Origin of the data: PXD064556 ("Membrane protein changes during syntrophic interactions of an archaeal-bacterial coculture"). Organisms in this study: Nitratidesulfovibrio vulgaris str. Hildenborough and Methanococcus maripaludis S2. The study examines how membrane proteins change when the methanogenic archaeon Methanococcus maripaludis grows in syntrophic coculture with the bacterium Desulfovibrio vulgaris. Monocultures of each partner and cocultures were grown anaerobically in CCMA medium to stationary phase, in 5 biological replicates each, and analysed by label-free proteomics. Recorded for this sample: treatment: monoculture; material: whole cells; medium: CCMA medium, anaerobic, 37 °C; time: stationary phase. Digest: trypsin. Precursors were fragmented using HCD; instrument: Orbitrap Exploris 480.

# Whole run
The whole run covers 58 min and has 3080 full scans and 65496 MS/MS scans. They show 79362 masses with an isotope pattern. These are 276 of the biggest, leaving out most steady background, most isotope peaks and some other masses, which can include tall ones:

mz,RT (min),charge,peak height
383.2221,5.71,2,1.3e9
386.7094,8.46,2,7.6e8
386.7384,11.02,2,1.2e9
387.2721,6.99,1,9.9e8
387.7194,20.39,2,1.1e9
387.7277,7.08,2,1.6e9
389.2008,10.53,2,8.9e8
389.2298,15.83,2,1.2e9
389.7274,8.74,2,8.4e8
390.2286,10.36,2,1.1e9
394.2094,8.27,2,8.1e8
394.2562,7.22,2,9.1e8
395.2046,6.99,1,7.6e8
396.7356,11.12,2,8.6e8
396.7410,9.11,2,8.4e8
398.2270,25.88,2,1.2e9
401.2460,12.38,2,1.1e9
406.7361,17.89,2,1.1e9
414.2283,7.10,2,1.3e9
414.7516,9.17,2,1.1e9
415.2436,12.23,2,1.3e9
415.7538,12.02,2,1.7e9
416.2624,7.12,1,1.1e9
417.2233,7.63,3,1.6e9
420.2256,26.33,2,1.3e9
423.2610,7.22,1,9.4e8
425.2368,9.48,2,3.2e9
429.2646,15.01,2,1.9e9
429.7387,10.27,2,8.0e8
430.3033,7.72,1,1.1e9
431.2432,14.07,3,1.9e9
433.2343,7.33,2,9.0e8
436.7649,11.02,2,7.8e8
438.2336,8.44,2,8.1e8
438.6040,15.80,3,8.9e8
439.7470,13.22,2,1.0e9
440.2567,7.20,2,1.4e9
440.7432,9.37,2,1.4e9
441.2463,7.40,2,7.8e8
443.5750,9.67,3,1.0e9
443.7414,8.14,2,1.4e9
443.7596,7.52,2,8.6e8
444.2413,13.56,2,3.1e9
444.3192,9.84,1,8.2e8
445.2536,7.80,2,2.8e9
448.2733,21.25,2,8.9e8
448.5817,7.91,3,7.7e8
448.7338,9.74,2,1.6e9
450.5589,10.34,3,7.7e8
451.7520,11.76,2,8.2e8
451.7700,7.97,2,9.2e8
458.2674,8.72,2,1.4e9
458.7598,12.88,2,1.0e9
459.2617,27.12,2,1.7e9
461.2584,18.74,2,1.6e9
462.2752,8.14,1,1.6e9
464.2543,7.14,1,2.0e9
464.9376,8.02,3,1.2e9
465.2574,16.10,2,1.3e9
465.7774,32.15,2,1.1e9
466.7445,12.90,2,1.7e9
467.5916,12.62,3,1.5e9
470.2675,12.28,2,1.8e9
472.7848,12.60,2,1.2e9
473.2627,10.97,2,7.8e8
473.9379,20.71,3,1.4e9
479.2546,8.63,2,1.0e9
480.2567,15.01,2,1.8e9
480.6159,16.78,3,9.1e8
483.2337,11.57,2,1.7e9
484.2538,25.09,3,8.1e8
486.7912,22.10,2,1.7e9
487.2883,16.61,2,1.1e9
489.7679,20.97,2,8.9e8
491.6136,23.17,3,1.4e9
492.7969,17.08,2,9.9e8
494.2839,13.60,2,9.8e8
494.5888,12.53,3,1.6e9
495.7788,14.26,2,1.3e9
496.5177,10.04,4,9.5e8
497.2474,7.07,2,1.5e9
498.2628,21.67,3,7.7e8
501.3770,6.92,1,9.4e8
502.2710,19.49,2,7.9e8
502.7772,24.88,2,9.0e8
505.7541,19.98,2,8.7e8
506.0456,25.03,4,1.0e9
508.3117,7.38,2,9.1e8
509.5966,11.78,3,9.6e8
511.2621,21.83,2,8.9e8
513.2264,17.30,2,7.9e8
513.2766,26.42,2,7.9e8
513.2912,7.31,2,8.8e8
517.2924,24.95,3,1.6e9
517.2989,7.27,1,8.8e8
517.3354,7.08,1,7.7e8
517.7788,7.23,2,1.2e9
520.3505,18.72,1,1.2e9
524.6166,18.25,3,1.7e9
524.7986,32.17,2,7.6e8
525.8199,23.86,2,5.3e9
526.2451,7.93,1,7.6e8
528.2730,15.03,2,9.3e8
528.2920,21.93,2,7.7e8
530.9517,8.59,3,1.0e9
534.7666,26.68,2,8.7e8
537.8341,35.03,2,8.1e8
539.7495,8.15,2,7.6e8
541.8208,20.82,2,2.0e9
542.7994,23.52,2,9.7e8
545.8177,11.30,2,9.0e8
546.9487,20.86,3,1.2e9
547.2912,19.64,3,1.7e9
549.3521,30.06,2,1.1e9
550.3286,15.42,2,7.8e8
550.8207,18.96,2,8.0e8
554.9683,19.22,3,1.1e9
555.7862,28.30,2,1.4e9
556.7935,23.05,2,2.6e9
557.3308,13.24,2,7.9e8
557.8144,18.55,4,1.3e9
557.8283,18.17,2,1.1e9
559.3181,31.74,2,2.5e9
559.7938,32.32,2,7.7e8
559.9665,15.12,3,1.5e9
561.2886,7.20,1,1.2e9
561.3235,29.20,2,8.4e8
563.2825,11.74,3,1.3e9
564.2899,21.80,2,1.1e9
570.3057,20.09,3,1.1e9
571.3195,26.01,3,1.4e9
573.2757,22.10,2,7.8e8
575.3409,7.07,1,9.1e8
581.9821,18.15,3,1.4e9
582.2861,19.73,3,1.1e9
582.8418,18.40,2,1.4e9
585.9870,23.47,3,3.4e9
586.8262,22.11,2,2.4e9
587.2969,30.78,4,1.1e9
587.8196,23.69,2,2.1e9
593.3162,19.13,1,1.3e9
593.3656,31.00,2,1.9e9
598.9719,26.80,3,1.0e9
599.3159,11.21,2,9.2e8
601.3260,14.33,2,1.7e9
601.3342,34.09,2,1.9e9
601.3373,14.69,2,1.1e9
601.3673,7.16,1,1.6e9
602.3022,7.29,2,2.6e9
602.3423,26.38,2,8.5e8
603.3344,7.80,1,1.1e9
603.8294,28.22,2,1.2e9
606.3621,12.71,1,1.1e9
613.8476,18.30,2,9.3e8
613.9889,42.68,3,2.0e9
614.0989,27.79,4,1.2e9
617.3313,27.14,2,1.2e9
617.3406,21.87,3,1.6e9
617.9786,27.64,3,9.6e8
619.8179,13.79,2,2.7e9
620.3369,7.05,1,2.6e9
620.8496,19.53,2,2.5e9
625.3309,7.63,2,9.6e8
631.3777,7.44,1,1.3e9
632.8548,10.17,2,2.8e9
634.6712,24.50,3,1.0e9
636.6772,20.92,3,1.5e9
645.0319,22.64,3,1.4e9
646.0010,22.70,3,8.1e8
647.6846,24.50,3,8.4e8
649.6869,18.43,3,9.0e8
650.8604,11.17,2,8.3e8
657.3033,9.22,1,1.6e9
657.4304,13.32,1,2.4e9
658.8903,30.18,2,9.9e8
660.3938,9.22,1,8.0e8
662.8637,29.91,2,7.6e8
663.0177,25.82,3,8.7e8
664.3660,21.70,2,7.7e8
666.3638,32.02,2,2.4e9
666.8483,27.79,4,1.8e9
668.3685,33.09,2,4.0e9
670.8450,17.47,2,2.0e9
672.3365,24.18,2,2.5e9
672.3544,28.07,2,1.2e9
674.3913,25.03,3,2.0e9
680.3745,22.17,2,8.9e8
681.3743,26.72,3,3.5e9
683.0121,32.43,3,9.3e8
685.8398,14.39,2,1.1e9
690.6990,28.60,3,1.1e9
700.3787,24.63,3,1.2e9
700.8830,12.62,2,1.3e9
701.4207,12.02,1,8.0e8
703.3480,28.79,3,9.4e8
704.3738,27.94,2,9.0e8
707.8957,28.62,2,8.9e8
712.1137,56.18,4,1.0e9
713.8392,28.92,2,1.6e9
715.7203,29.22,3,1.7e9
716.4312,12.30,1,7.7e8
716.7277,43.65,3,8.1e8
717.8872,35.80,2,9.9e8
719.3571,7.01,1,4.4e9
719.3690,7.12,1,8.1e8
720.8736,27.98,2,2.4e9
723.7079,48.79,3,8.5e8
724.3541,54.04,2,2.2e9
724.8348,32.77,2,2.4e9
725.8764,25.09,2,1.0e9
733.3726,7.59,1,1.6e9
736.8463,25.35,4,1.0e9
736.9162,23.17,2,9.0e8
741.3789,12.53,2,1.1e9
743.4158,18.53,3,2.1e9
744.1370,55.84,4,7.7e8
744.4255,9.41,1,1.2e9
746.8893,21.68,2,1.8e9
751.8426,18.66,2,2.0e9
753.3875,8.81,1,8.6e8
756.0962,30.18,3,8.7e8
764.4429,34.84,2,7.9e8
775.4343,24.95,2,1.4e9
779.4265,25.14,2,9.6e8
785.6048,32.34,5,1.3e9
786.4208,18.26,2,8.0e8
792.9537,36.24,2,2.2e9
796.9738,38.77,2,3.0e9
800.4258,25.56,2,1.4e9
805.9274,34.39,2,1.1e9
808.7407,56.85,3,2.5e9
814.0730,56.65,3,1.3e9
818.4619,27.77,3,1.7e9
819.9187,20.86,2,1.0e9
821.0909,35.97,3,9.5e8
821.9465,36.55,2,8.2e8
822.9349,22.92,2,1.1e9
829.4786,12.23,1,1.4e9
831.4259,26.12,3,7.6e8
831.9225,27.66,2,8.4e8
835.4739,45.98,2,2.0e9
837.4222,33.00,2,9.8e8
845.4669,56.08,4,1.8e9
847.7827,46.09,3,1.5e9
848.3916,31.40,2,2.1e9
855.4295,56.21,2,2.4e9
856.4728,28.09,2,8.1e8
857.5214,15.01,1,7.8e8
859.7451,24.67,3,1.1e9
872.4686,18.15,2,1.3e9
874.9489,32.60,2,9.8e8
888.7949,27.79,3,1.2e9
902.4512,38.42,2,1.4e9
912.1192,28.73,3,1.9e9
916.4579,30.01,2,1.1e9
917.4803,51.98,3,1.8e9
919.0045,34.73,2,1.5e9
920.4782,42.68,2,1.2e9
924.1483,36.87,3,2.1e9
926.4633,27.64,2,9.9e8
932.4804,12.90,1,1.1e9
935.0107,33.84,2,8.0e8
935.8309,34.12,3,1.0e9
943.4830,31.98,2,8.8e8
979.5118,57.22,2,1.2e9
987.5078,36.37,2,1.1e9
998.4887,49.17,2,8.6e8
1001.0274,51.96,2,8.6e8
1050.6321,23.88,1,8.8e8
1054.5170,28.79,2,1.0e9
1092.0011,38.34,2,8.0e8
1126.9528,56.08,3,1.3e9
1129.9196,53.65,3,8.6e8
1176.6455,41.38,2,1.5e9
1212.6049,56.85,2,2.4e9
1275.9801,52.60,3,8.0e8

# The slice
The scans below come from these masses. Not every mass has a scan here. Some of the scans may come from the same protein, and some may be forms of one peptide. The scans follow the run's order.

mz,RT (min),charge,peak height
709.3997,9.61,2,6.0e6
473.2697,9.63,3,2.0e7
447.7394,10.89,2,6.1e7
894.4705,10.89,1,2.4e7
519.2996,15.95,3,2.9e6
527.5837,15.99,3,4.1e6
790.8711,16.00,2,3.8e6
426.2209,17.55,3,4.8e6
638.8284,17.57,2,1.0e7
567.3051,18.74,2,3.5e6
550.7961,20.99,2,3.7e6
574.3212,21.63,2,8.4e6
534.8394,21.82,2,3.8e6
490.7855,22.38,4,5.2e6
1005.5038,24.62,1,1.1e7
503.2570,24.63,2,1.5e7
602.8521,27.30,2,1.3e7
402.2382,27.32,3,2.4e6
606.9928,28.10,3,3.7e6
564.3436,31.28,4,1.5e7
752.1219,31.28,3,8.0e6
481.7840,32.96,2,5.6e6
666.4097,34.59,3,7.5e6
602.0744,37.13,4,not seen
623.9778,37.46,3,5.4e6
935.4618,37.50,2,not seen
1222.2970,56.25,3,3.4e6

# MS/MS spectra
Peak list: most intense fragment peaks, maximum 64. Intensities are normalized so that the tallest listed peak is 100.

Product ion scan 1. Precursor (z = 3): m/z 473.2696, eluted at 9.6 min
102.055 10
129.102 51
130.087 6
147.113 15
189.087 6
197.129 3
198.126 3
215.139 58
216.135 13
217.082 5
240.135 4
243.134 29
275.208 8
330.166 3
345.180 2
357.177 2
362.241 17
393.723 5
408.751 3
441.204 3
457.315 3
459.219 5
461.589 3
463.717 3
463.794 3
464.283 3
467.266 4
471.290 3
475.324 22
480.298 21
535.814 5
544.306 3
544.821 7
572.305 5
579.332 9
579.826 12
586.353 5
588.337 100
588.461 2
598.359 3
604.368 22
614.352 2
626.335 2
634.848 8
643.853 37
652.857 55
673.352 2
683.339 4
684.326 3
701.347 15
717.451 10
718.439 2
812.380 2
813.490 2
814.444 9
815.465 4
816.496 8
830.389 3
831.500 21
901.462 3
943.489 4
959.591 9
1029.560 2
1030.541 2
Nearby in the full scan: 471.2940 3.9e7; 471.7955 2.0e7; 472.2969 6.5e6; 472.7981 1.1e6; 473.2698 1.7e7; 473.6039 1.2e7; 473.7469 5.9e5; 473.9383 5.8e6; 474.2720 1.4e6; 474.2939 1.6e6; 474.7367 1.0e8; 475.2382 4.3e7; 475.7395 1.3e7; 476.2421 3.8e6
Assignments: imm(E) 102.055 | y1-H2O 129.102 | y1-NH3 130.087 | y1 147.113 | int(ES-CO) 189.087 | int(SK-H2O) 198.126 | a2 215.139 | int(SK) 216.135 | int(ES) 217.082 | b2 243.134 | y2 275.208 | b3 330.166 | int(SEK) 345.180 | int(NIE) 357.177 | y3 362.241 | y4-H2O 457.315 | int(SEKN) 459.219 | prec-H2O 3+ 467.266 | y8-H2O 2+ 471.290 | y4 475.324 | y8 2+ 480.298 | y9-H2O 2+ 535.814 | y9 2+ 544.821 | b10 2+ 572.305 | y10-H2O 2+ 579.332 | y10-NH3 2+ 579.826 | y5-H2O 586.353 | y10 2+ 588.337 | y5 604.368 | y11-H2O 2+ 643.853 | y11 2+ 652.857 | a6 673.352 | b6-H2O 683.339 | b6-NH3 684.326 | b6 701.347 | y6 717.451 | y7-H2O 813.490 | y7 831.500 | y8 959.591
Best hit: LESEKNIEISKK 50% or IESEKNIEISKK 50%
These differ only by I and L, which have the same mass.

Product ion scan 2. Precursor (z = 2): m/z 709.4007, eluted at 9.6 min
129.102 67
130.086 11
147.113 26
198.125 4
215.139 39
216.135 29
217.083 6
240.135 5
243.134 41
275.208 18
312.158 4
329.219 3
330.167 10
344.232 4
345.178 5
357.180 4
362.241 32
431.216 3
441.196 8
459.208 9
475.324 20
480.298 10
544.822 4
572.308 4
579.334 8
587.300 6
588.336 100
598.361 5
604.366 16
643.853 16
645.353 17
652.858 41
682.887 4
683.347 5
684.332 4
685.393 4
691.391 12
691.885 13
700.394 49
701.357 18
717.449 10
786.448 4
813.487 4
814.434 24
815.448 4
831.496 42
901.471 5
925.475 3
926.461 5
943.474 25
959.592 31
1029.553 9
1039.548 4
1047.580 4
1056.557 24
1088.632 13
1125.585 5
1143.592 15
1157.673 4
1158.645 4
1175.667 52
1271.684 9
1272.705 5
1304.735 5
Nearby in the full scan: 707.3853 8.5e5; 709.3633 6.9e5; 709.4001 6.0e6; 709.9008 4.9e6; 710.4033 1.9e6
Assignments: y1-H2O 129.102 | y1-NH3 130.086 | y1 147.113 | int(SK-H2O) 198.125 | a2 215.139 | int(SK) 216.135 | int(ES) 217.083 | b2 243.134 | y2 275.208 | b3-H2O 312.158 | int(ISK) 329.219 | b3 330.167 | y3-H2O 344.232 | int(SEK) 345.178 | int(NIE) 357.180 | y3 362.241 | a4 431.216 | b4-H2O 441.196 | b4 459.208 | y4 475.324 | y8 2+ 480.298 | y9 2+ 544.822 | y10-H2O 2+ 579.334 | b5 587.300 | y10 2+ 588.336 | y5 604.366 | y11-H2O 2+ 643.853 | y11 2+ 652.858 | prec-H2O 2+ 700.394 | y6 717.449 | y7-H2O 813.487 | b7 814.434 | y7 831.496 | b8 943.474 | y8 959.592 | b9 1056.557 | y9 1088.632 | b10-H2O 1125.585 | b10 1143.592 | y10-NH3 1158.645 | y10 1175.667 | b11 1271.684
Best hit: LESEKNIEISKK 50% or IESEKNIEISKK 50%
These differ only by I and L, which have the same mass.

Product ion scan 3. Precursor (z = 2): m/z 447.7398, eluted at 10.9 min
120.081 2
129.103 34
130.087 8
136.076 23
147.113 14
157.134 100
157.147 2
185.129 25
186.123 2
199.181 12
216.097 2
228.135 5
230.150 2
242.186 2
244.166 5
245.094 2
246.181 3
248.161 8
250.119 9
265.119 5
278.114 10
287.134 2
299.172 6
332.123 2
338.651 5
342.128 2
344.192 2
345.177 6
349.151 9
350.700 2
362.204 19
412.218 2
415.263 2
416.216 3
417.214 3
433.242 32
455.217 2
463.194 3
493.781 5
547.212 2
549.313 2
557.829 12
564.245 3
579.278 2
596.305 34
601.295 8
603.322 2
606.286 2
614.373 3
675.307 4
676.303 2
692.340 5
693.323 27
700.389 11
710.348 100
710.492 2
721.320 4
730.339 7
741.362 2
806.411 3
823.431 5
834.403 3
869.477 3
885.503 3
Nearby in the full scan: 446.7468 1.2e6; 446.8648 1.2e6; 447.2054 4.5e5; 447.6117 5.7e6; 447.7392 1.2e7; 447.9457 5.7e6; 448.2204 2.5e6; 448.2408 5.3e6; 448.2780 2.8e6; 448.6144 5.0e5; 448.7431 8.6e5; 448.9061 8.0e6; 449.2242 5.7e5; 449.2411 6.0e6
Assignments: y1-H2O 129.103 | y1-NH3 130.087 | imm(Y) 136.076 | y1 147.113 | a2 157.134 | b2 185.129 | int(NT) 216.097 | int(LN) 228.135 | y2-H2O 230.150 | y2 248.161 | int(NY-CO) 250.119 | int(NY) 278.114 | int(ANT) 287.134 | b3 299.172 | y3-H2O 344.192 | y3-NH3 345.177 | int(NYA) 349.151 | y3 362.204 | y7 2+ 412.218 | y4-NH3 416.216 | y4 433.242 | int(NYAN) 463.194 | y5-NH3 579.278 | y5 596.305 | y6-H2O 692.340 | y6-NH3 693.323 | y6 710.348 | y7-NH3 806.411 | y7 823.431
Best hit: ALNYANTK 99%

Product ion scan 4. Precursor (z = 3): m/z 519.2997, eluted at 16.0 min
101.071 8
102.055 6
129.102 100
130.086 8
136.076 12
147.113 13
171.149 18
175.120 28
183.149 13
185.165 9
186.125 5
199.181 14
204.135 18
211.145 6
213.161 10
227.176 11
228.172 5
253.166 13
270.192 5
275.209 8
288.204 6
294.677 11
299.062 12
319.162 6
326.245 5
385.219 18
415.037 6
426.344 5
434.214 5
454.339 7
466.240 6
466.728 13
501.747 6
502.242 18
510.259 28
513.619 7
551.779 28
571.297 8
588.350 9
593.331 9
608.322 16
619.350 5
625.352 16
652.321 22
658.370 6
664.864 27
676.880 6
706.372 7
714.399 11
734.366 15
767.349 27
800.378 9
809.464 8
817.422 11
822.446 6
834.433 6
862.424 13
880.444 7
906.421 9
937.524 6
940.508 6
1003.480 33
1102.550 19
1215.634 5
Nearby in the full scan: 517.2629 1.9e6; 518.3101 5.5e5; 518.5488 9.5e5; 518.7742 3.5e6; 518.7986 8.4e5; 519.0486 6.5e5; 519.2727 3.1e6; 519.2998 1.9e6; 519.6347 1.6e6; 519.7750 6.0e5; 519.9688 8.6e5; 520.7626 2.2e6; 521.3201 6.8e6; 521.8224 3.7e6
Assignments: imm(E) 102.055 | y1-H2O 129.102 | y1-NH3 130.086 | y1 147.113 | y2-H2O 186.125 | y2 204.135 | b2-NH3 211.145 | b2 228.172 | y5 2+ 294.677 | y3 319.162 | int(VLI) 326.245 | a4 426.344 | b4 454.339 | y9 2+ 502.242 | prec-NH3 3+ 513.619 | y10 2+ 551.779 | y5 588.350 | y11 2+ 608.322 | y12 2+ 664.864 | b12 2+ 676.880 | y13 2+ 714.399 | y7 817.422 | y9 1003.480 | y10 1102.550 | y11 1215.634
Best hit: KVLIVGENDIRDGK 99%
Another precursor seems to contribute: IRDWYQR (2+), giving y1 175.120 | b2 270.192 | b3 385.219 | y3 466.240 | b4 571.297 | y4 652.321 | b5 734.366 | y5 767.349 | b6 862.424

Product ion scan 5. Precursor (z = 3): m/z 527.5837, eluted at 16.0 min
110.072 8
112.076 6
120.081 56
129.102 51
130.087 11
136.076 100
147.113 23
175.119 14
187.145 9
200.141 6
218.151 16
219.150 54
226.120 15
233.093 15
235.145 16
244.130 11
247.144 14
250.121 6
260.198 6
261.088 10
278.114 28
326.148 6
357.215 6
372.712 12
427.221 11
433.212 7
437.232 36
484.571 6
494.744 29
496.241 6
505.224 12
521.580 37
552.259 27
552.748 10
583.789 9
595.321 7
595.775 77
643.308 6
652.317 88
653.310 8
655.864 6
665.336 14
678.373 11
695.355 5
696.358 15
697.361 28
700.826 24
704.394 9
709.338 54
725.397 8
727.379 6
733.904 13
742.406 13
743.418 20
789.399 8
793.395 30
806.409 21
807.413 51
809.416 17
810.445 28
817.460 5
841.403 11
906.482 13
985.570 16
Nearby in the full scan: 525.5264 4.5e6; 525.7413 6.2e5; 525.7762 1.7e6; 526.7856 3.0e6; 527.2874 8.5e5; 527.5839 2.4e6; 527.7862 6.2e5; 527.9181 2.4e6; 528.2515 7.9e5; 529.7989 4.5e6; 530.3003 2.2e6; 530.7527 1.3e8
Assignments: imm(Y) 136.076 | y1 175.119 | a2 250.121 | b2-NH3 261.088 | b2 278.114 | y6 2+ 372.712 | y7 2+ 437.232 | y8 2+ 494.744 | prec-H2O 3+ 521.580 | y9 2+ 552.259 | y10 2+ 595.775 | y11-H2O 2+ 643.308 | y11 2+ 652.317 | y12-NH3 2+ 700.826 | y12 2+ 709.338
Best hit: YNLSDDEGNEIRR 99%

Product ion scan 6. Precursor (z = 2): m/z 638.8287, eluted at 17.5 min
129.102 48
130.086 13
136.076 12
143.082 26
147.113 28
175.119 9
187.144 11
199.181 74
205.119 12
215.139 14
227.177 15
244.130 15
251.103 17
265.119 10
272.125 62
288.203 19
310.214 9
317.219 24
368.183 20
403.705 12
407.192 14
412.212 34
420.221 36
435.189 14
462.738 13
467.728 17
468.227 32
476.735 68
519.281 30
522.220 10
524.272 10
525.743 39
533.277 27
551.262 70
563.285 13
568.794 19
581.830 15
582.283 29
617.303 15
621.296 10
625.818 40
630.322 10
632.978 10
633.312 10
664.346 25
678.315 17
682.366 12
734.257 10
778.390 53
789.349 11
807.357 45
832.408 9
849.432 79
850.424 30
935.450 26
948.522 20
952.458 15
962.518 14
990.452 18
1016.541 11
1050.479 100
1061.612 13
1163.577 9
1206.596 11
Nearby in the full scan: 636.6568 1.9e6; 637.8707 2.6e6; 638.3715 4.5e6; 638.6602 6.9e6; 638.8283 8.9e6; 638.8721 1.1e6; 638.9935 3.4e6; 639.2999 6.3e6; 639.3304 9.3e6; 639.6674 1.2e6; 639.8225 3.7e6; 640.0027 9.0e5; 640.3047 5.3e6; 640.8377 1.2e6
Assignments: y1-H2O 129.102 | y1-NH3 130.086 | y1 147.113 | a2 199.181 | b2 227.177 | y3 317.219 | y8 2+ 468.227 | y9 2+ 525.743 | y5 563.285 | y10 2+ 582.283 | y6 678.315 | y7-H2O 789.349 | y7 807.357 | y8 935.450 | y9 1050.479
Best hit: LIDKEDMDGLK 99%
Another precursor seems to contribute: KRGHTQDEIANIMGTSR (3+), giving y1 175.119 | y4 420.221 | y5 551.262 | y6 664.346 | y7 778.390 | b8 952.458

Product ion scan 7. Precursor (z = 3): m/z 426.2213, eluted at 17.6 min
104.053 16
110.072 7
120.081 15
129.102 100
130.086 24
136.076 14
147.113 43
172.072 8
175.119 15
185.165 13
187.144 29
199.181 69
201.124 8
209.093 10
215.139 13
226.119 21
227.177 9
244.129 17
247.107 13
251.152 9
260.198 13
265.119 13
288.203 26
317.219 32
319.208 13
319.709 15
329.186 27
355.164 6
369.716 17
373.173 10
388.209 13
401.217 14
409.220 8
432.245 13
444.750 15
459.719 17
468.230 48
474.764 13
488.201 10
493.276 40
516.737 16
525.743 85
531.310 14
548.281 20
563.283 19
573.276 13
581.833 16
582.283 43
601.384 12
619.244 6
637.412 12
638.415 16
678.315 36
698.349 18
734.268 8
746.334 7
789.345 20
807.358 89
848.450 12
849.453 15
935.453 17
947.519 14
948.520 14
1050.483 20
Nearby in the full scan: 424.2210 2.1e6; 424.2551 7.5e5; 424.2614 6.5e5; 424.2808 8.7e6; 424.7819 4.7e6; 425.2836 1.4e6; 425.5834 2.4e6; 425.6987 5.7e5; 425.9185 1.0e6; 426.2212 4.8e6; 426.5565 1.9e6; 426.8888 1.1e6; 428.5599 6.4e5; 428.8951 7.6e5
The same neutral mass as scan 6, in a different charge state and at about the same time. The peaks in common include scan 6's y5, y6, y7, y8, y8 2+, y9, y9 2+ and y10 2+.
Assignments: imm(M) 104.053 | y1-H2O 129.102 | y1-NH3 130.086 | y1 147.113 | a2 199.181 | b2 227.177 | int(DK) 244.129 | y2 260.198 | y3 317.219 | int(DKE-H2O) 355.164 | int(DKE) 373.173 | y4 432.245 | y8-NH3 2+ 459.719 | y8 2+ 468.230 | int(DKED) 488.201 | y9-H2O 2+ 516.737 | y9 2+ 525.743 | y5 563.283 | y10-H2O 2+ 573.276 | y10 2+ 582.283 | y6 678.315 | y7-H2O 789.345 | y7 807.358 | y8 935.453 | y9 1050.483
Best hit: LIDKEDMDGLK 99%

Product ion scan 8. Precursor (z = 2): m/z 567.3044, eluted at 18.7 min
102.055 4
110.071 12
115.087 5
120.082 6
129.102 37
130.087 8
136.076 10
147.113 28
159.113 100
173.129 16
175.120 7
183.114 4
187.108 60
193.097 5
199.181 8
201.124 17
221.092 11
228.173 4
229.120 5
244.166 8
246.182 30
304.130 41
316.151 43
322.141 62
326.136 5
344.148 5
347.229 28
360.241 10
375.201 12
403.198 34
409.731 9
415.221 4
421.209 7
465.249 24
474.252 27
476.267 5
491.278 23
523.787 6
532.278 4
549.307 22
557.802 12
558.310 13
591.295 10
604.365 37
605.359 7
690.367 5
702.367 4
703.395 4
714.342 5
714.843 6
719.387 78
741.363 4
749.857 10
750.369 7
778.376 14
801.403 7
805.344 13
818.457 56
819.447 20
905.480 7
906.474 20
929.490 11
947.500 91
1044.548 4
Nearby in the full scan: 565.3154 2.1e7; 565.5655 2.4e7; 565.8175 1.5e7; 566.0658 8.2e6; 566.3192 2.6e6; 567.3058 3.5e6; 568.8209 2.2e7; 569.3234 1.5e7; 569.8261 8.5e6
Assignments: imm(E) 102.055 | y1-H2O 129.102 | y1-NH3 130.087 | y1 147.113 | a2 159.113 | b2 187.108 | int(VE-CO) 201.124 | int(VE) 229.120 | b3 316.151 | int(EVD-H2O) 326.136 | int(EVD) 344.148 | y3 360.241 | y7 2+ 409.731 | b4 415.221 | y8-H2O 2+ 465.249 | y8 2+ 474.252 | y4 491.278 | y9 2+ 523.787 | y5 604.365 | y6-NH3 702.367 | y6 719.387 | y7 818.457 | y8-H2O 929.490 | y8 947.500
Best hit: SVEVDLMGRK 99%

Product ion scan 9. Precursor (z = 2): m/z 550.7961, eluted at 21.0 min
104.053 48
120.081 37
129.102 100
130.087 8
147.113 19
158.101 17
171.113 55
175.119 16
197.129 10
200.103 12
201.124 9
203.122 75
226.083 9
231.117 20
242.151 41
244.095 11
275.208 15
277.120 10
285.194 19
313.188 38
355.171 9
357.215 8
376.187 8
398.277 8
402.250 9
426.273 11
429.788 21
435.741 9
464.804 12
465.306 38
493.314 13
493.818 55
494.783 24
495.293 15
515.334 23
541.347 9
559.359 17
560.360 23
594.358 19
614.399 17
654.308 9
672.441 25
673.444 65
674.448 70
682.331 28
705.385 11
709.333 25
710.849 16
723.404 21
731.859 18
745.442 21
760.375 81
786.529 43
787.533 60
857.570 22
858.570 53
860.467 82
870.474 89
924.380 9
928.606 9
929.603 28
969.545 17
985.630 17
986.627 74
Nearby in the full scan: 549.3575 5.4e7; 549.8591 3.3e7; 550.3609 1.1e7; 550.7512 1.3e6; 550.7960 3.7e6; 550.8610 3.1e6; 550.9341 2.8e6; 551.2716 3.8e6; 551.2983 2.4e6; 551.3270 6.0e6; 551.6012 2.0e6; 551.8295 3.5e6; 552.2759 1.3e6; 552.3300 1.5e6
Assignments: imm(M) 104.053 | imm(F) 120.081 | y1-H2O 129.102 | y1-NH3 130.087 | y1 147.113 | a2 203.122 | b2 231.117 | y2 275.208 | int(VFE) 376.187 | y7 2+ 435.741 | y4 495.293 | y5 594.358 | y6 723.404 | y7 870.474 | y8 969.545
Best hit: MVFEVYGKK 99%

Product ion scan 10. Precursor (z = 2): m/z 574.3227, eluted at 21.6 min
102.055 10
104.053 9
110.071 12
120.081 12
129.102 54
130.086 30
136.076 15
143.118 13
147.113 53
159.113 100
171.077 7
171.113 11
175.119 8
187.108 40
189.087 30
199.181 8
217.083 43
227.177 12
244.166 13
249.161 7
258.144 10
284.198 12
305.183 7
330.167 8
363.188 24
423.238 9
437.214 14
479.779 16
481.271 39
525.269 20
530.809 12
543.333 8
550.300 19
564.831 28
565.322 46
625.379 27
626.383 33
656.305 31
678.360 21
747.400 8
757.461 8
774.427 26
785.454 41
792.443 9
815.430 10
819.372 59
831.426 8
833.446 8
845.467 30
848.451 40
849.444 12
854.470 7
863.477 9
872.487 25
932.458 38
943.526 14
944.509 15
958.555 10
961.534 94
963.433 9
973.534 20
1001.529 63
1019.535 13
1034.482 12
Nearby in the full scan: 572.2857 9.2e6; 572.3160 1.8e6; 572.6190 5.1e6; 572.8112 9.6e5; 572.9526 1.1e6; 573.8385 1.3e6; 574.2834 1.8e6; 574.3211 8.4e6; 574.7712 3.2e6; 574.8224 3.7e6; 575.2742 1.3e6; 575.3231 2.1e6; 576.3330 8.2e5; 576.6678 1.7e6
Assignments: imm(E) 102.055 | y1-H2O 129.102 | y1-NH3 130.086 | y1 147.113 | a2 159.113 | b2 187.108 | y2-H2O 258.144 | y3 363.188 | y8 2+ 481.271 | y9 2+ 530.809 | a7 757.461 | b7 785.454 | y7-NH3 831.426 | y7 848.451 | b8-H2O 854.470 | b8 872.487 | y8-H2O 943.526 | y8-NH3 944.509 | y8 961.534 | a9 973.534 | b9 1001.529
Best hit: SVLSRLESEK 99%
Another precursor seems to contribute: SEIYMGYGTK (2+), giving b2 217.083 | y3 305.183 | b3 330.167 | y5 525.269 | y6 656.305 | y7 819.372 | y8 932.458

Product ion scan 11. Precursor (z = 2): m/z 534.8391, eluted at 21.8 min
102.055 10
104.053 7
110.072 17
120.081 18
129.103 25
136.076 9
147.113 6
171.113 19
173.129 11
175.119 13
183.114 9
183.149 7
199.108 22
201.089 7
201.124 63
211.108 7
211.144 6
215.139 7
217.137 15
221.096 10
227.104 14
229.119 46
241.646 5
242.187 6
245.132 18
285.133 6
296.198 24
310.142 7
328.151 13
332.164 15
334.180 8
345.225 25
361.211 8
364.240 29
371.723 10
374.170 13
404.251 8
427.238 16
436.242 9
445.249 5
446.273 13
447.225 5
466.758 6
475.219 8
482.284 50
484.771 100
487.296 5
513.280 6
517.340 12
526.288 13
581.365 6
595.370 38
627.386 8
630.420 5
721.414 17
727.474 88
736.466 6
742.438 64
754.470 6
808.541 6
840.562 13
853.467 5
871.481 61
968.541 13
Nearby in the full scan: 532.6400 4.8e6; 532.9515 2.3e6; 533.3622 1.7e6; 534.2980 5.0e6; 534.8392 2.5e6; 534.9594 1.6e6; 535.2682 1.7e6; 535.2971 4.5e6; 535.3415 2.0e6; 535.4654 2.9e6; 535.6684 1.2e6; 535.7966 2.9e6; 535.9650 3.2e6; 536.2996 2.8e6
Assignments: a1 102.055 | y1-H2O 129.103 | y1 147.113 | a2 201.124 | b2-H2O 211.108 | b2 229.119 | y6 2+ 364.240 | y3 404.251 | y4 517.340 | int(PILKE) 581.365 | y5 630.420 | y6 727.474 | y7 840.562
Best hit: EVIPILKEK 99%
Another precursor seems to contribute: TPEFIHGLR (2+), giving y1 175.119 | b2 199.108 | b3 328.151 | y3 345.225 | b4 475.219 | y4 482.284 | y5 595.370 | y6 742.438 | y7 871.481

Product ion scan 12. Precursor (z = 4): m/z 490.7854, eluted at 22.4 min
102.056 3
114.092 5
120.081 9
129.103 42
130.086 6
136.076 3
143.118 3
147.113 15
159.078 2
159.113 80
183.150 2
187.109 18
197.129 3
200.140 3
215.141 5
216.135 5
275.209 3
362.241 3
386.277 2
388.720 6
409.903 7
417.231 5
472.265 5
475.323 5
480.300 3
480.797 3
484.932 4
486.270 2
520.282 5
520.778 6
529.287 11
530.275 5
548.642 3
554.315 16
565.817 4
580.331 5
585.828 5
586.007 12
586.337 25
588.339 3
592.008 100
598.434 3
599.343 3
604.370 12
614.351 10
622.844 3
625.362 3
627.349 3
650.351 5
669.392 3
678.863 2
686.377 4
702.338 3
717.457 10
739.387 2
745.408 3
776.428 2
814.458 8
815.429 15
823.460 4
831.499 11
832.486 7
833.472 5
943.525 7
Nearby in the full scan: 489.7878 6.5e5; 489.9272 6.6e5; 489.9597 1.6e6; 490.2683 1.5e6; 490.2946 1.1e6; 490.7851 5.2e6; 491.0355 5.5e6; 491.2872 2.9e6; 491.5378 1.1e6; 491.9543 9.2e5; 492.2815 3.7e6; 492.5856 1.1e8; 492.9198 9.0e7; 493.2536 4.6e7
Assignments: imm(E) 102.056 | y1-H2O 129.103 | y1-NH3 130.086 | y1 147.113 | y4 3+ 159.113 | b2 187.109 | int(SK) 216.135 | y2 275.209 | y3 362.241 | y4 475.323 | y8 2+ 480.300 | y8 2+ isotope 480.797 | int(SRLE) 486.270 | y14 3+ 554.315 | y10 2+ 588.339 | y15 3+ 592.008 | y5 604.370 | y6 717.457 | y7 831.499
Best hit: SVLSRLESEKNIEISKK 99%

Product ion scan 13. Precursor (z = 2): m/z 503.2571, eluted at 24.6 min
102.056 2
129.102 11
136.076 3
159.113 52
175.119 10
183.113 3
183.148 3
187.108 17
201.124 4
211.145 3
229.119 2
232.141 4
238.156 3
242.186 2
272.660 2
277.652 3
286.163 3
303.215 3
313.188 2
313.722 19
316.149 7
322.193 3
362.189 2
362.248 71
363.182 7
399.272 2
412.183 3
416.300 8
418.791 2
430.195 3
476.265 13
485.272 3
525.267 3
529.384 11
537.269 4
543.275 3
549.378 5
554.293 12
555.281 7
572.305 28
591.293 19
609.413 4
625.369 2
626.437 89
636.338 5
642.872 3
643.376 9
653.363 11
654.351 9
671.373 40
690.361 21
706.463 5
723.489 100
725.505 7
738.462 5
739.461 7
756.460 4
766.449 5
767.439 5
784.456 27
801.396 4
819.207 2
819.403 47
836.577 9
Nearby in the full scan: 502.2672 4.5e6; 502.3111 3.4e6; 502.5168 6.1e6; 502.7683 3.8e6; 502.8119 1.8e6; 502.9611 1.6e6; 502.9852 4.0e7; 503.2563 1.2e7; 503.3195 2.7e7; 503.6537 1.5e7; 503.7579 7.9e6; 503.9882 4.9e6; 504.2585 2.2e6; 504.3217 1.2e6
Against scan 8, this peptide measures about 128.09 Da lighter. Shared peaks include scan 8's b2 and b3. Moved by the same mass: that scan's y3 to 232.141 (y2 here), y4 to 363.182 (y3 here), y5 to 476.265 (y4 here), y6 to 591.293 (y5 here), y7 to 690.361 (y6 here).
Assignments: imm(E) 102.056 | a2 159.113 | y1 175.119 | b2 187.108 | y2 232.141 | b3 316.149 | y3 363.182 | y4 476.265 | y5 591.293 | y6 690.361 | y7-H2O 801.396 | y7 819.403
Best hit: SVEVDLMGR 99%
Another precursor seems to contribute: KLENSVLPPLLKR (3+), giving b2 242.186 | y2 303.215 | y3 416.300 | b4 485.272 | y4 529.384 | b5 572.305 | y5 626.437 | b6 671.373 | y6 723.489 | b7 784.456 | y7 836.577

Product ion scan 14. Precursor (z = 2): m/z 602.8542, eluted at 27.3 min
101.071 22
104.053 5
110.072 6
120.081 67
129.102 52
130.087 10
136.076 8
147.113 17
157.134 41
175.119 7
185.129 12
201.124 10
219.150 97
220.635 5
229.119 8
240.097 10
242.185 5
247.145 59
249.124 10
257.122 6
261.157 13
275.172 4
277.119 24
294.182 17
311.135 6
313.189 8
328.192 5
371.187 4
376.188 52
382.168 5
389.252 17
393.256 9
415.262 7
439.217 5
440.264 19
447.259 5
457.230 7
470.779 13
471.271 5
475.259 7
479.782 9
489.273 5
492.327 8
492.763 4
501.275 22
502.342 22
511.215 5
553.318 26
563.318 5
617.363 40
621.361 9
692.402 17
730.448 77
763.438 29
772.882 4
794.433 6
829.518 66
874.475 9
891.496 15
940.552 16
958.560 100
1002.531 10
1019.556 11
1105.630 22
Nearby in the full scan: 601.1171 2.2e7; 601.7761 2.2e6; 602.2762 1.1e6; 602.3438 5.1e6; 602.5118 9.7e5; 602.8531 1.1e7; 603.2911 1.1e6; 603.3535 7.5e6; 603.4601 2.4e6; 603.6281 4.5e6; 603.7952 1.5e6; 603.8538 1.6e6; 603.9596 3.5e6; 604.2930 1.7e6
Assignments: imm(F) 120.081 | y1-H2O 129.102 | y1-NH3 130.087 | y1 147.113 | int(EV-CO) 201.124 | a2 219.150 | int(EV) 229.119 | int(LK) 242.185 | b2 247.145 | int(FE-CO) 249.124 | y3 261.157 | int(FE) 277.119 | b3 376.188 | y4 389.252 | y8 2+ 415.262 | a4 447.259 | int(EVLD) 457.230 | y9-H2O 2+ 470.779 | y9-NH3 2+ 471.271 | b4 475.259 | y9 2+ 479.782 | int(FEVL) 489.273 | y5 502.342 | y10 2+ 553.318 | y6 617.363 | y7 730.448 | y8 829.518 | y9-H2O 940.552 | y9 958.560 | y10 1105.630
Best hit: VFEVLDLKGGK 99%
Another precursor seems to contribute: AIQQAAEVVFK (2+), giving b2 185.129 | y2 294.182 | b3 313.189 | y5 621.361 | y6 692.402 | y7 763.438 | y8 891.496 | y9 1019.556

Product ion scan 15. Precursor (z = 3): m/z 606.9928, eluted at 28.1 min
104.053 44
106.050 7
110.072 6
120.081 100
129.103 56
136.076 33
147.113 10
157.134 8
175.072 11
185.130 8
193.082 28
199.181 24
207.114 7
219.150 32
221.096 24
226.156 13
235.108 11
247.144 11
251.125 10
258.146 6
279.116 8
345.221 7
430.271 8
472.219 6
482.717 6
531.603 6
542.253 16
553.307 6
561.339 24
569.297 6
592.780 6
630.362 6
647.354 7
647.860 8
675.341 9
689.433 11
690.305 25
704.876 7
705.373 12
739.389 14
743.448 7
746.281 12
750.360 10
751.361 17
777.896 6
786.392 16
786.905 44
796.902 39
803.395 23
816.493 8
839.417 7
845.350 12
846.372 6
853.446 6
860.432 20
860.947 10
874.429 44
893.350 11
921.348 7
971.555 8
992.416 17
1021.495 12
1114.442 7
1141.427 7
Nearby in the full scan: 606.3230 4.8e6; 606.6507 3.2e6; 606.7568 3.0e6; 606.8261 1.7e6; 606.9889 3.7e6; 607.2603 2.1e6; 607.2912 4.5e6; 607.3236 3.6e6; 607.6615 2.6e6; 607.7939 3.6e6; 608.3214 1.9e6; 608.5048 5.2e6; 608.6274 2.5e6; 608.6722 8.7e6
Compared with scan 6, this peptide measures about 542.31 Da heavier. Moved by the same mass, divided by the ion's charge: that scan's y1 to 689.433 (y6 here), y8 2+ to 739.389 (y13 2+ here), y9 2+ to 796.902 (y14 2+ here), y10 2+ to 853.446 (y15 2+ here).
Assignments: imm(M) 104.053 | a2 199.181 | y6 2+ 345.221 | y8 2+ 430.271 | y14 3+ 531.603 | y10 2+ 553.307 | y5 561.339 | y15 3+ 569.297 | y12 2+ 675.341 | y6 689.433 | y13 2+ 739.389 | y14 2+ 796.902 | y15 2+ 853.446
Best hit: LIDKEDMDGLKSVLSR 99%

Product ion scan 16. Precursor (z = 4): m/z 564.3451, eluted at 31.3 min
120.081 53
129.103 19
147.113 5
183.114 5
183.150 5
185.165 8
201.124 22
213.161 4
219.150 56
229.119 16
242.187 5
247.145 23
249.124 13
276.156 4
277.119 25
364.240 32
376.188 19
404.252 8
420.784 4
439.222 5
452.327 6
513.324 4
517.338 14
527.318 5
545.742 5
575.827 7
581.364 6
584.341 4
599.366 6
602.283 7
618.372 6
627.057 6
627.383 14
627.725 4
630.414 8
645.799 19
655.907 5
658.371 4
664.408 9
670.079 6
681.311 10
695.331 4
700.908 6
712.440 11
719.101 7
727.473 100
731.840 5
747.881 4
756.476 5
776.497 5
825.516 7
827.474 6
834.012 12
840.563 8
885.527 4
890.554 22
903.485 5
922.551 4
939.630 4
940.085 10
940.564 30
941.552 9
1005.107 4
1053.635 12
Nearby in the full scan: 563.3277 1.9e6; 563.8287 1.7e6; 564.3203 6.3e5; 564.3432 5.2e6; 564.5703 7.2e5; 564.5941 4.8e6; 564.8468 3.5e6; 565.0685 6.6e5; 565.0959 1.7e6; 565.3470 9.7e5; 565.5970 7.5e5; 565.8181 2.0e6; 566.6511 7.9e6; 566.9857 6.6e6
Against scan 14, this peptide measures about 1049.66 Da heavier. The peaks in common include that scan's b2, b3 and y1. Moved by the same mass, divided by the ion's charge: that scan's y8 2+ to 940.085 (y17 2+ here).
Assignments: imm(F) 120.081 | y1-H2O 129.103 | y1 147.113 | int(VL-CO) 185.165 | int(EV-CO) 201.124 | int(VL) 213.161 | a2 219.150 | int(EV) 229.119 | int(LK) 242.187 | b2 247.145 | int(FE-CO) 249.124 | y2 276.156 | int(FE) 277.119 | y6 2+ 364.240 | b3 376.188 | y3 404.252 | y7 2+ 420.784 | int(PILK) 452.327 | y4 517.338 | int(PILKE) 581.364 | y17 3+ 627.057 | y5 630.414 | y12 2+ 655.907 | b12 2+ 658.371 | y18 3+ 670.079 | y19 3+ 719.101 | y6 727.473 | y14 2+ 776.497 | y15 2+ 834.012 | y7 840.563 | y16 2+ 890.554 | y8 939.630 | y17 2+ 940.085
Best hit: VFEVLDLKGGKEVIPILKEK 99%

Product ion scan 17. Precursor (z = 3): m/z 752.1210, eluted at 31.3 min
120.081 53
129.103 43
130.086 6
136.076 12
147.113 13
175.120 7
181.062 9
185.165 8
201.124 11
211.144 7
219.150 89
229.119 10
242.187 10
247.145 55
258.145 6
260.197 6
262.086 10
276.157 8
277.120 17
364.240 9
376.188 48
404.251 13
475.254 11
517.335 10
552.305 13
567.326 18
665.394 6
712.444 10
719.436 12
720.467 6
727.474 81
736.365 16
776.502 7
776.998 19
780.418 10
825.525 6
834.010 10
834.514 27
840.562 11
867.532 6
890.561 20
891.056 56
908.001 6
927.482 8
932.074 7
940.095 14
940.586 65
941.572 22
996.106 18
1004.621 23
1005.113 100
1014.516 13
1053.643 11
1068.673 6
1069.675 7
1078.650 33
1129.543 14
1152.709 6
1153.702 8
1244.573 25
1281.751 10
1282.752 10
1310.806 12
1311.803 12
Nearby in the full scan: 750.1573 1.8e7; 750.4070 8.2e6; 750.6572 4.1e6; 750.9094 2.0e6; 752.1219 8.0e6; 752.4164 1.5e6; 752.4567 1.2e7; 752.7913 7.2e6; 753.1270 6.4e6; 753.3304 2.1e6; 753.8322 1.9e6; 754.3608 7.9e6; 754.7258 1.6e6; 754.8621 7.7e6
The same neutral mass as scan 16, at another charge and at about the same time. Shared peaks include that scan's y4, y6, y6 2+, y7, y14 2+, y15 2+, y16 2+ and y17 2+.
Assignments: imm(F) 120.081 | y1-H2O 129.103 | y1-NH3 130.086 | y1 147.113 | int(EV-CO) 201.124 | int(IP) 211.144 | a2 219.150 | int(EV) 229.119 | int(LK) 242.187 | b2 247.145 | y2-H2O 258.145 | y2 276.157 | int(FE) 277.120 | y6 2+ 364.240 | b3 376.188 | y3 404.251 | b4 475.254 | y4 517.335 | y6 727.474 | y14 2+ 776.502 | y15 2+ 834.010 | y7 840.562 | y16 2+ 890.561 | y17 2+ 940.095 | y18-NH3 2+ 996.106 | y18 2+ 1004.621 | y9 1068.673 | y9 isotope 1069.675 | y12 1310.806 | y12 isotope 1311.803
Best hit: VFEVLDLKGGKEVIPILKEK 99%

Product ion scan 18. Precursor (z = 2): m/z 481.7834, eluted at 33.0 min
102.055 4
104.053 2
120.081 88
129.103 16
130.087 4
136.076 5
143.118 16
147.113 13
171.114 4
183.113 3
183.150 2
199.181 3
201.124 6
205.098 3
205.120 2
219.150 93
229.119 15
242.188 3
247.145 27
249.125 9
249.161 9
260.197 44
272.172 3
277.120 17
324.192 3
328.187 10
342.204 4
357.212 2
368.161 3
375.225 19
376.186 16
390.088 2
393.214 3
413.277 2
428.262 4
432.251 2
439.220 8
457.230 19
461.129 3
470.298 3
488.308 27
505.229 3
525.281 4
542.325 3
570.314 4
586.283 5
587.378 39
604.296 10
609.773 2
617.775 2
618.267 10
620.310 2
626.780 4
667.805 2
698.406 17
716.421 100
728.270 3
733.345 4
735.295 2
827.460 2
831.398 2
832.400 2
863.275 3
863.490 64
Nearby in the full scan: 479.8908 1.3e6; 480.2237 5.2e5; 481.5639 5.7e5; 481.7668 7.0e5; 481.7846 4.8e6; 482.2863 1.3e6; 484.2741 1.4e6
Against scan 14, this peptide measures about 242.14 Da lighter. The peaks in common include scan 14's b2, b3 and y1. Moved by the same mass: scan 14's y5 to 260.197 (y2 here), y6 to 375.225 (y3 here), y7 to 488.308 (y4 here), y8 to 587.378 (y5 here), y9 to 716.421 (y6 here).
Assignments: imm(E) 102.055 | imm(F) 120.081 | y1-H2O 129.103 | y1-NH3 130.087 | y1 147.113 | int(EV-CO) 201.124 | a2 219.150 | int(EV) 229.119 | y2-H2O 242.188 | b2 247.145 | int(FE-CO) 249.125 | y2 260.197 | int(FE) 277.120 | int(EVL-H2O) 324.192 | int(VLD) 328.187 | int(EVL) 342.204 | y3-H2O 357.212 | y3 375.225 | b3 376.186 | y7 2+ 432.251 | int(EVLD) 457.230 | y4-H2O 470.298 | y4 488.308 | y5 587.378 | y6-H2O 698.406 | y6 716.421 | y7 863.490
Best hit: VFEVLDLK 99%

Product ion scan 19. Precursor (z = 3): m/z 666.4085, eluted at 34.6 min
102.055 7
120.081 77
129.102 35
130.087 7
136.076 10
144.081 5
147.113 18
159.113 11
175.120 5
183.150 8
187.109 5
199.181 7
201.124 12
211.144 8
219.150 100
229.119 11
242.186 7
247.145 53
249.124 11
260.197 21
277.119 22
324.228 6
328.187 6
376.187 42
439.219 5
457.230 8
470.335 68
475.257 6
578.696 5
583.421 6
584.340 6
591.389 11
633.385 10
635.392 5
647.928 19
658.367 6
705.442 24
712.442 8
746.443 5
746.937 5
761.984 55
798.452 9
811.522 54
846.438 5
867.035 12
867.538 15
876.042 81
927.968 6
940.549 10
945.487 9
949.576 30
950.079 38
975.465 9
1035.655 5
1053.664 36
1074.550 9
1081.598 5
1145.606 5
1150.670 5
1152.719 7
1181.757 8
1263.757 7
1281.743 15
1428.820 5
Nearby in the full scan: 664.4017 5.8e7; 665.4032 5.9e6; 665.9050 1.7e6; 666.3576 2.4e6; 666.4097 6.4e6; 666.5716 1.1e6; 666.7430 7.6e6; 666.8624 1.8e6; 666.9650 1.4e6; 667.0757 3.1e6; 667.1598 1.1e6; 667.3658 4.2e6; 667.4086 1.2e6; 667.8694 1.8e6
Relative to scan 17, the neutral mass is about 257.14 Da lighter. Shared peaks include that scan's b2, b3, b4 and y1. Moved by the same mass, divided by the ion's charge: that scan's y4 to 260.197 (y2 here), y6 to 470.335 (y4 here), y7 to 583.421 (y5 here), y12 to 1053.664 (y10 here), y14 2+ to 647.928 (y12 2+ here).
Assignments: imm(E) 102.055 | imm(F) 120.081 | y1-H2O 129.102 | y1-NH3 130.087 | y1 147.113 | int(IP-CO) 183.150 | int(EV-CO) 201.124 | int(IP) 211.144 | a2 219.150 | int(EV) 229.119 | y2-H2O 242.186 | b2 247.145 | int(FE-CO) 249.124 | y2 260.197 | int(FE) 277.119 | int(IPI) 324.228 | int(VLD) 328.187 | b3 376.187 | int(EVLD) 457.230 | y4 470.335 | b4 475.257 | y5 583.421 | y11 2+ 591.389 | y17 3+ 633.385 | y12 2+ 647.928 | b12 2+ 658.367 | y13 2+ 705.442 | y14 2+ 761.984 | y16-H2O 2+ 867.035 | y16-H2O 2+ isotope 867.538 | y16 2+ 876.042 | y17 2+ 949.576 | y17 2+ isotope 950.079 | y10-H2O 1035.655 | y10 1053.664 | y11 1181.757
Best hit: VFEVLDLKGGKEVIPILK 99%

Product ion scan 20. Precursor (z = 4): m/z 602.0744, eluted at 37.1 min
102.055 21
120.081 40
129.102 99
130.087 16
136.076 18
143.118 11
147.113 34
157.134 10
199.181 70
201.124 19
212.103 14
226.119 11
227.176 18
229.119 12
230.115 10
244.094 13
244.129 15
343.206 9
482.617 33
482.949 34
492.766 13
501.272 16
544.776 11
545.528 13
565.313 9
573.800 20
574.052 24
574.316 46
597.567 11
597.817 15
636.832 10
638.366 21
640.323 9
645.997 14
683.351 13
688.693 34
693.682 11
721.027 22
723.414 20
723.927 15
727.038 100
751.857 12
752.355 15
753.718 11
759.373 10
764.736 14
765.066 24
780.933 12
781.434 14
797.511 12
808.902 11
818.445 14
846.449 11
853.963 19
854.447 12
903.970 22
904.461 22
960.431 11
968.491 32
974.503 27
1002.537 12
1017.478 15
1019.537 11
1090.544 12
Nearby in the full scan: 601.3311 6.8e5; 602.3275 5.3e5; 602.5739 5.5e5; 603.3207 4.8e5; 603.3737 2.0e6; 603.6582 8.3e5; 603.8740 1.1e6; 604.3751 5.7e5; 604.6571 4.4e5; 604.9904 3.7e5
Relative to scan 15, this peptide measures about 586.31 Da heavier. Moved by the same mass, divided by the ion's charge: scan 15's y6 2+ to 638.366 (y11 2+ here), y8 2+ to 723.414 (y13 2+ here), y10 2+ to 846.449 (y15 2+ here), y12 2+ to 968.491 (y17 2+ here), y14 3+ to 727.038 (y19 3+ here).
Assignments: imm(E) 102.055 | y1-H2O 129.102 | y1-NH3 130.087 | y1 147.113 | a2 199.181 | int(LS) 201.124 | b2 227.176 | int(ID) 229.119 | int(DK) 244.129 | y13 3+ 482.617 | y13 3+ isotope 482.949 | y19 4+ 545.528 | y10-H2O 2+ 565.313 | y20 4+ 573.800 | y20 4+ isotope 574.052 | y10 2+ 574.316 | prec-H2O 4+ 597.567 | prec-NH3 4+ 597.817 | y11 2+ 638.366 | y17 3+ 645.997 | y18 3+ 688.693 | y13 2+ 723.414 | y19 3+ 727.038 | b20 3+ 753.718 | y20 3+ 764.736 | y20 3+ isotope 765.066 | y14 2+ 780.933 | y14 2+ isotope 781.434 | y15 2+ 846.449 | y16 2+ 903.970 | b8 960.431 | y17 2+ 968.491
Best hit: LIDKEDMDGLKSVLSRLESEK 99%

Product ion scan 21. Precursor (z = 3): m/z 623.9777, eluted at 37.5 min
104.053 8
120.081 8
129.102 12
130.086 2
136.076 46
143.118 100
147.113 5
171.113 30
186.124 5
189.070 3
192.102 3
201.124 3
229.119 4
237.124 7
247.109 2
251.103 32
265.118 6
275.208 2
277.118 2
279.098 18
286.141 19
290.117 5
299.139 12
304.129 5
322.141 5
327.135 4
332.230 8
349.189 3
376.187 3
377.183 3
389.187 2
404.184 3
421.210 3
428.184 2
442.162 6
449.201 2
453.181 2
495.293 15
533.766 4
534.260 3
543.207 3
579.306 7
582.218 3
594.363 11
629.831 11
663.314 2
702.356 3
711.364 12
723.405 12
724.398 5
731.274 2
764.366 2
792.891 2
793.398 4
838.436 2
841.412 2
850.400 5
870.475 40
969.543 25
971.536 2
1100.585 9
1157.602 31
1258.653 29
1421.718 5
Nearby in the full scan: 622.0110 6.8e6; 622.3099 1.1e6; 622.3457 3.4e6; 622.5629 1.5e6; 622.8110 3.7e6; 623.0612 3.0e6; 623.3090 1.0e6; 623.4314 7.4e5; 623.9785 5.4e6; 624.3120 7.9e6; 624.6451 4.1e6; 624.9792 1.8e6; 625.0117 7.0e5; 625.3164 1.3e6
Against scan 9, the neutral mass is about 769.33 Da heavier. Shared peaks include scan 9's y1, y2, y4, y5, y6, y7 and y8.
Assignments: imm(M) 104.053 | imm(F) 120.081 | y1-H2O 129.102 | y1-NH3 130.086 | imm(Y) 136.076 | a2 143.118 | y1 147.113 | b2 171.113 | int(GK) 186.124 | int(GM) 189.070 | int(LD-CO) 201.124 | int(LD) 229.119 | int(YT-CO) 237.124 | int(YT-H2O) 247.109 | int(DY-CO) 251.103 | int(YT) 265.118 | y2 275.208 | int(FE) 277.118 | int(DY) 279.098 | b3 286.141 | int(TGM) 290.117 | int(YY-CO) 299.139 | int(YTG-H2O) 304.129 | int(YTG) 322.141 | int(YY) 327.135 | y3 332.230 | int(YGK) 349.189 | int(VFE) 376.187 | int(TGMV) 389.187 | a4 421.210 | int(YYT) 428.184 | int(DYY) 442.162 | b4 449.201 | int(YTGM) 453.181 | y4 495.293 | int(DYYT) 543.207 | y10 2+ 579.306 | y5 594.363 | y11 2+ 629.831 | y12-H2O 2+ 702.356 | y12 2+ 711.364 | y6 723.405 | y13 2+ 792.891 | y13 2+ isotope 793.398 | y14 2+ 850.400 | y7 870.475 | y8 969.543 | y9 1100.585 | y10 1157.602 | y11 1258.653 | y12 1421.718
Best hit: GLDYYTGMVFEVYGKK 99%

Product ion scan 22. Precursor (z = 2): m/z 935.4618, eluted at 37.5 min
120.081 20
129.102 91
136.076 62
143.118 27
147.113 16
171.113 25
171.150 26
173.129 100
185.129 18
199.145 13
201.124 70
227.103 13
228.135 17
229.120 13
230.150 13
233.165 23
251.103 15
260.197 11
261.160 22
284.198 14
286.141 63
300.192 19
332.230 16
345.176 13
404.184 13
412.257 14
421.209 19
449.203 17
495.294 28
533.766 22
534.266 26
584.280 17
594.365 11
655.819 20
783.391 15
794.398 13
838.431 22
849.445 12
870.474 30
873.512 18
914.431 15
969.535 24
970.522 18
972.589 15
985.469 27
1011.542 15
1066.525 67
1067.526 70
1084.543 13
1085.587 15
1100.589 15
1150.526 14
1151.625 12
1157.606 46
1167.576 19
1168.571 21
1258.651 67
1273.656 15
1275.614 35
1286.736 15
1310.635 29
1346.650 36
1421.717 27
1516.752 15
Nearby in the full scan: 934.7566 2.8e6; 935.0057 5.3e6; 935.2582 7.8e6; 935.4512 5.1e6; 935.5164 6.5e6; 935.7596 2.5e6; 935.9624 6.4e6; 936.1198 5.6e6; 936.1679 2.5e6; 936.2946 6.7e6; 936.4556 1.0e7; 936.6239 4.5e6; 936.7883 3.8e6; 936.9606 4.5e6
The same neutral mass as scan 21, at another charge and at about the same time. Shared peaks include scan 21's y4, y5, y7, y8, y9, y10, y11 and y12.
Assignments: imm(F) 120.081 | y1-H2O 129.102 | imm(Y) 136.076 | a2 143.118 | y1 147.113 | b2 171.113 | b3 286.141 | y3 332.230 | a4 421.209 | b4 449.203 | y4 495.294 | y5 594.365 | y7 870.474 | y8 969.535 | y9 1100.589 | y10 1157.606 | y11 1258.651 | y12 1421.717
Best hit: GLDYYTGMVFEVYGKK 99%
Another precursor seems to contribute: TKDIGMLELAEKAGIKYPLIDVAVTPMGNGAGHAVR (4+), giving b2 230.150 | b3 345.176 | y9 838.431 | y11 1066.525 | y12 1167.576

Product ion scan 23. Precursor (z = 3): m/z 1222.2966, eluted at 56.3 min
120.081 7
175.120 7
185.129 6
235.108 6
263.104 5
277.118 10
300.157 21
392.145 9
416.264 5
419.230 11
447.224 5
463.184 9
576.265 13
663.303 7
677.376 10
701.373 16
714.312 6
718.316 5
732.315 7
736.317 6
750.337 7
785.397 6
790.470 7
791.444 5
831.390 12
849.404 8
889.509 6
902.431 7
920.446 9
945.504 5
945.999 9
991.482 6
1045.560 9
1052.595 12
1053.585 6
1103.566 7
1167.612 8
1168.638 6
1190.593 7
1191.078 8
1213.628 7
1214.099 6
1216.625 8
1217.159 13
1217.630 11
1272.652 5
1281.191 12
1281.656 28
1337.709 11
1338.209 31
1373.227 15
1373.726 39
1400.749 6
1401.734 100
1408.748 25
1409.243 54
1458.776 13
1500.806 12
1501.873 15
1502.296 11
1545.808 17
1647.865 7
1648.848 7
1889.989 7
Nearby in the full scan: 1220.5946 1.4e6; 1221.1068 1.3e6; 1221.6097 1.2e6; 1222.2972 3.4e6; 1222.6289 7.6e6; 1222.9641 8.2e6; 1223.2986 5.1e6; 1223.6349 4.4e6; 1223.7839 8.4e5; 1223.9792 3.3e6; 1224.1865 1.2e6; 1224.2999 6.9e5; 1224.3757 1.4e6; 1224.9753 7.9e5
Assignments: imm(F) 120.081 | y1 175.120 | b2 185.129 | int(DF-CO) 235.108 | int(DF) 263.104 | int(FE) 277.118 | b3 300.157 | int(DFE) 392.145 | y4 416.264 | a4 419.230 | b4 447.224 | int(ADFE) 463.184 | b5 576.265 | b6 663.303 | y6 677.376 | y12 2+ 701.373 | b7-H2O 732.315 | b7 750.337 | y7 790.470 | b8-H2O 831.390 | b8 849.404 | b9-H2O 902.431 | b9 920.446 | y16 2+ 945.504 | y16 2+ isotope 945.999 | b10 991.482 | y18 2+ 1045.560 | y9 1052.595 | y10 1167.612 | y21 2+ 1216.625 | y22-NH3 2+ 1272.652 | y23 2+ 1337.709 | y23 2+ isotope 1338.209 | y24 2+ 1373.227 | y24 2+ isotope 1373.726 | y12 1401.734 | y25 2+ 1408.748 | y25 2+ isotope 1409.243 | y13 1500.806 | y14 1647.865 | y16 1889.989
Best hit: LADFESSVAALENLDSILEFVPHDYVINFGIAR 99%

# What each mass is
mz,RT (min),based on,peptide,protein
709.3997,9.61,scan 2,LESEKNIEISKK (I or L uncertain),hisS
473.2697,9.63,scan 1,LESEKNIEISKK (I or L uncertain),hisS
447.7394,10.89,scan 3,ALNYANTK,hisS
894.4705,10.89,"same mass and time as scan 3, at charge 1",ALNYANTK,hisS
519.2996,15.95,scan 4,KVLIVGENDIRDGK,hisS
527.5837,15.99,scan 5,YNLSDDEGNEIRR,hisS
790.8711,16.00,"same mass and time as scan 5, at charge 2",YNLSDDEGNEIRR,hisS
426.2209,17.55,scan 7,LIDKEDMDGLK,hisS
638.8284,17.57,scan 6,LIDKEDMDGLK,hisS
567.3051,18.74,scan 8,SVEVDLMGRK,hisS
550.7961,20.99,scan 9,MVFEVYGKK,hisS
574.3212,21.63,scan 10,SVLSRLESEK,hisS
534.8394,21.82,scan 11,EVIPILKEK,hisS
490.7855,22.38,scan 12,SVLSRLESEKNIEISKK,hisS
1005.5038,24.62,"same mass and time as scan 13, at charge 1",SVEVDLMGR,hisS
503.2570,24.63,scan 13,SVEVDLMGR,hisS
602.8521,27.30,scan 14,VFEVLDLKGGK,hisS
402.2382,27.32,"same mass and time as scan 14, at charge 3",VFEVLDLKGGK,hisS
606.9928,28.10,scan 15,LIDKEDMDGLKSVLSR,hisS
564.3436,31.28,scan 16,VFEVLDLKGGKEVIPILKEK,hisS
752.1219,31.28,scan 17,VFEVLDLKGGKEVIPILKEK,hisS
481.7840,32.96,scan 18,VFEVLDLK,hisS
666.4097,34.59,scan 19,VFEVLDLKGGKEVIPILK,hisS
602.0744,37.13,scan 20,LIDKEDMDGLKSVLSRLESEK,hisS
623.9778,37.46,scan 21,GLDYYTGMVFEVYGKK,hisS
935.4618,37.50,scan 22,GLDYYTGMVFEVYGKK,hisS
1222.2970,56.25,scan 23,LADFESSVAALENLDSILEFVPHDYVINFGIAR,hisS

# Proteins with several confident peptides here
- Scans 1, 2, 3, 4, 5, 6, 7, 8, 9, 10, 11, 12, 13, 14, 15, 16, 17, 18, 19, 20, 21, 22 and 23: 19 peptides of Histidine--tRNA ligase (hisS, P60921). These scans cover residues 170-279, 357-366, 370-377 and 381-394 of its 416 residues.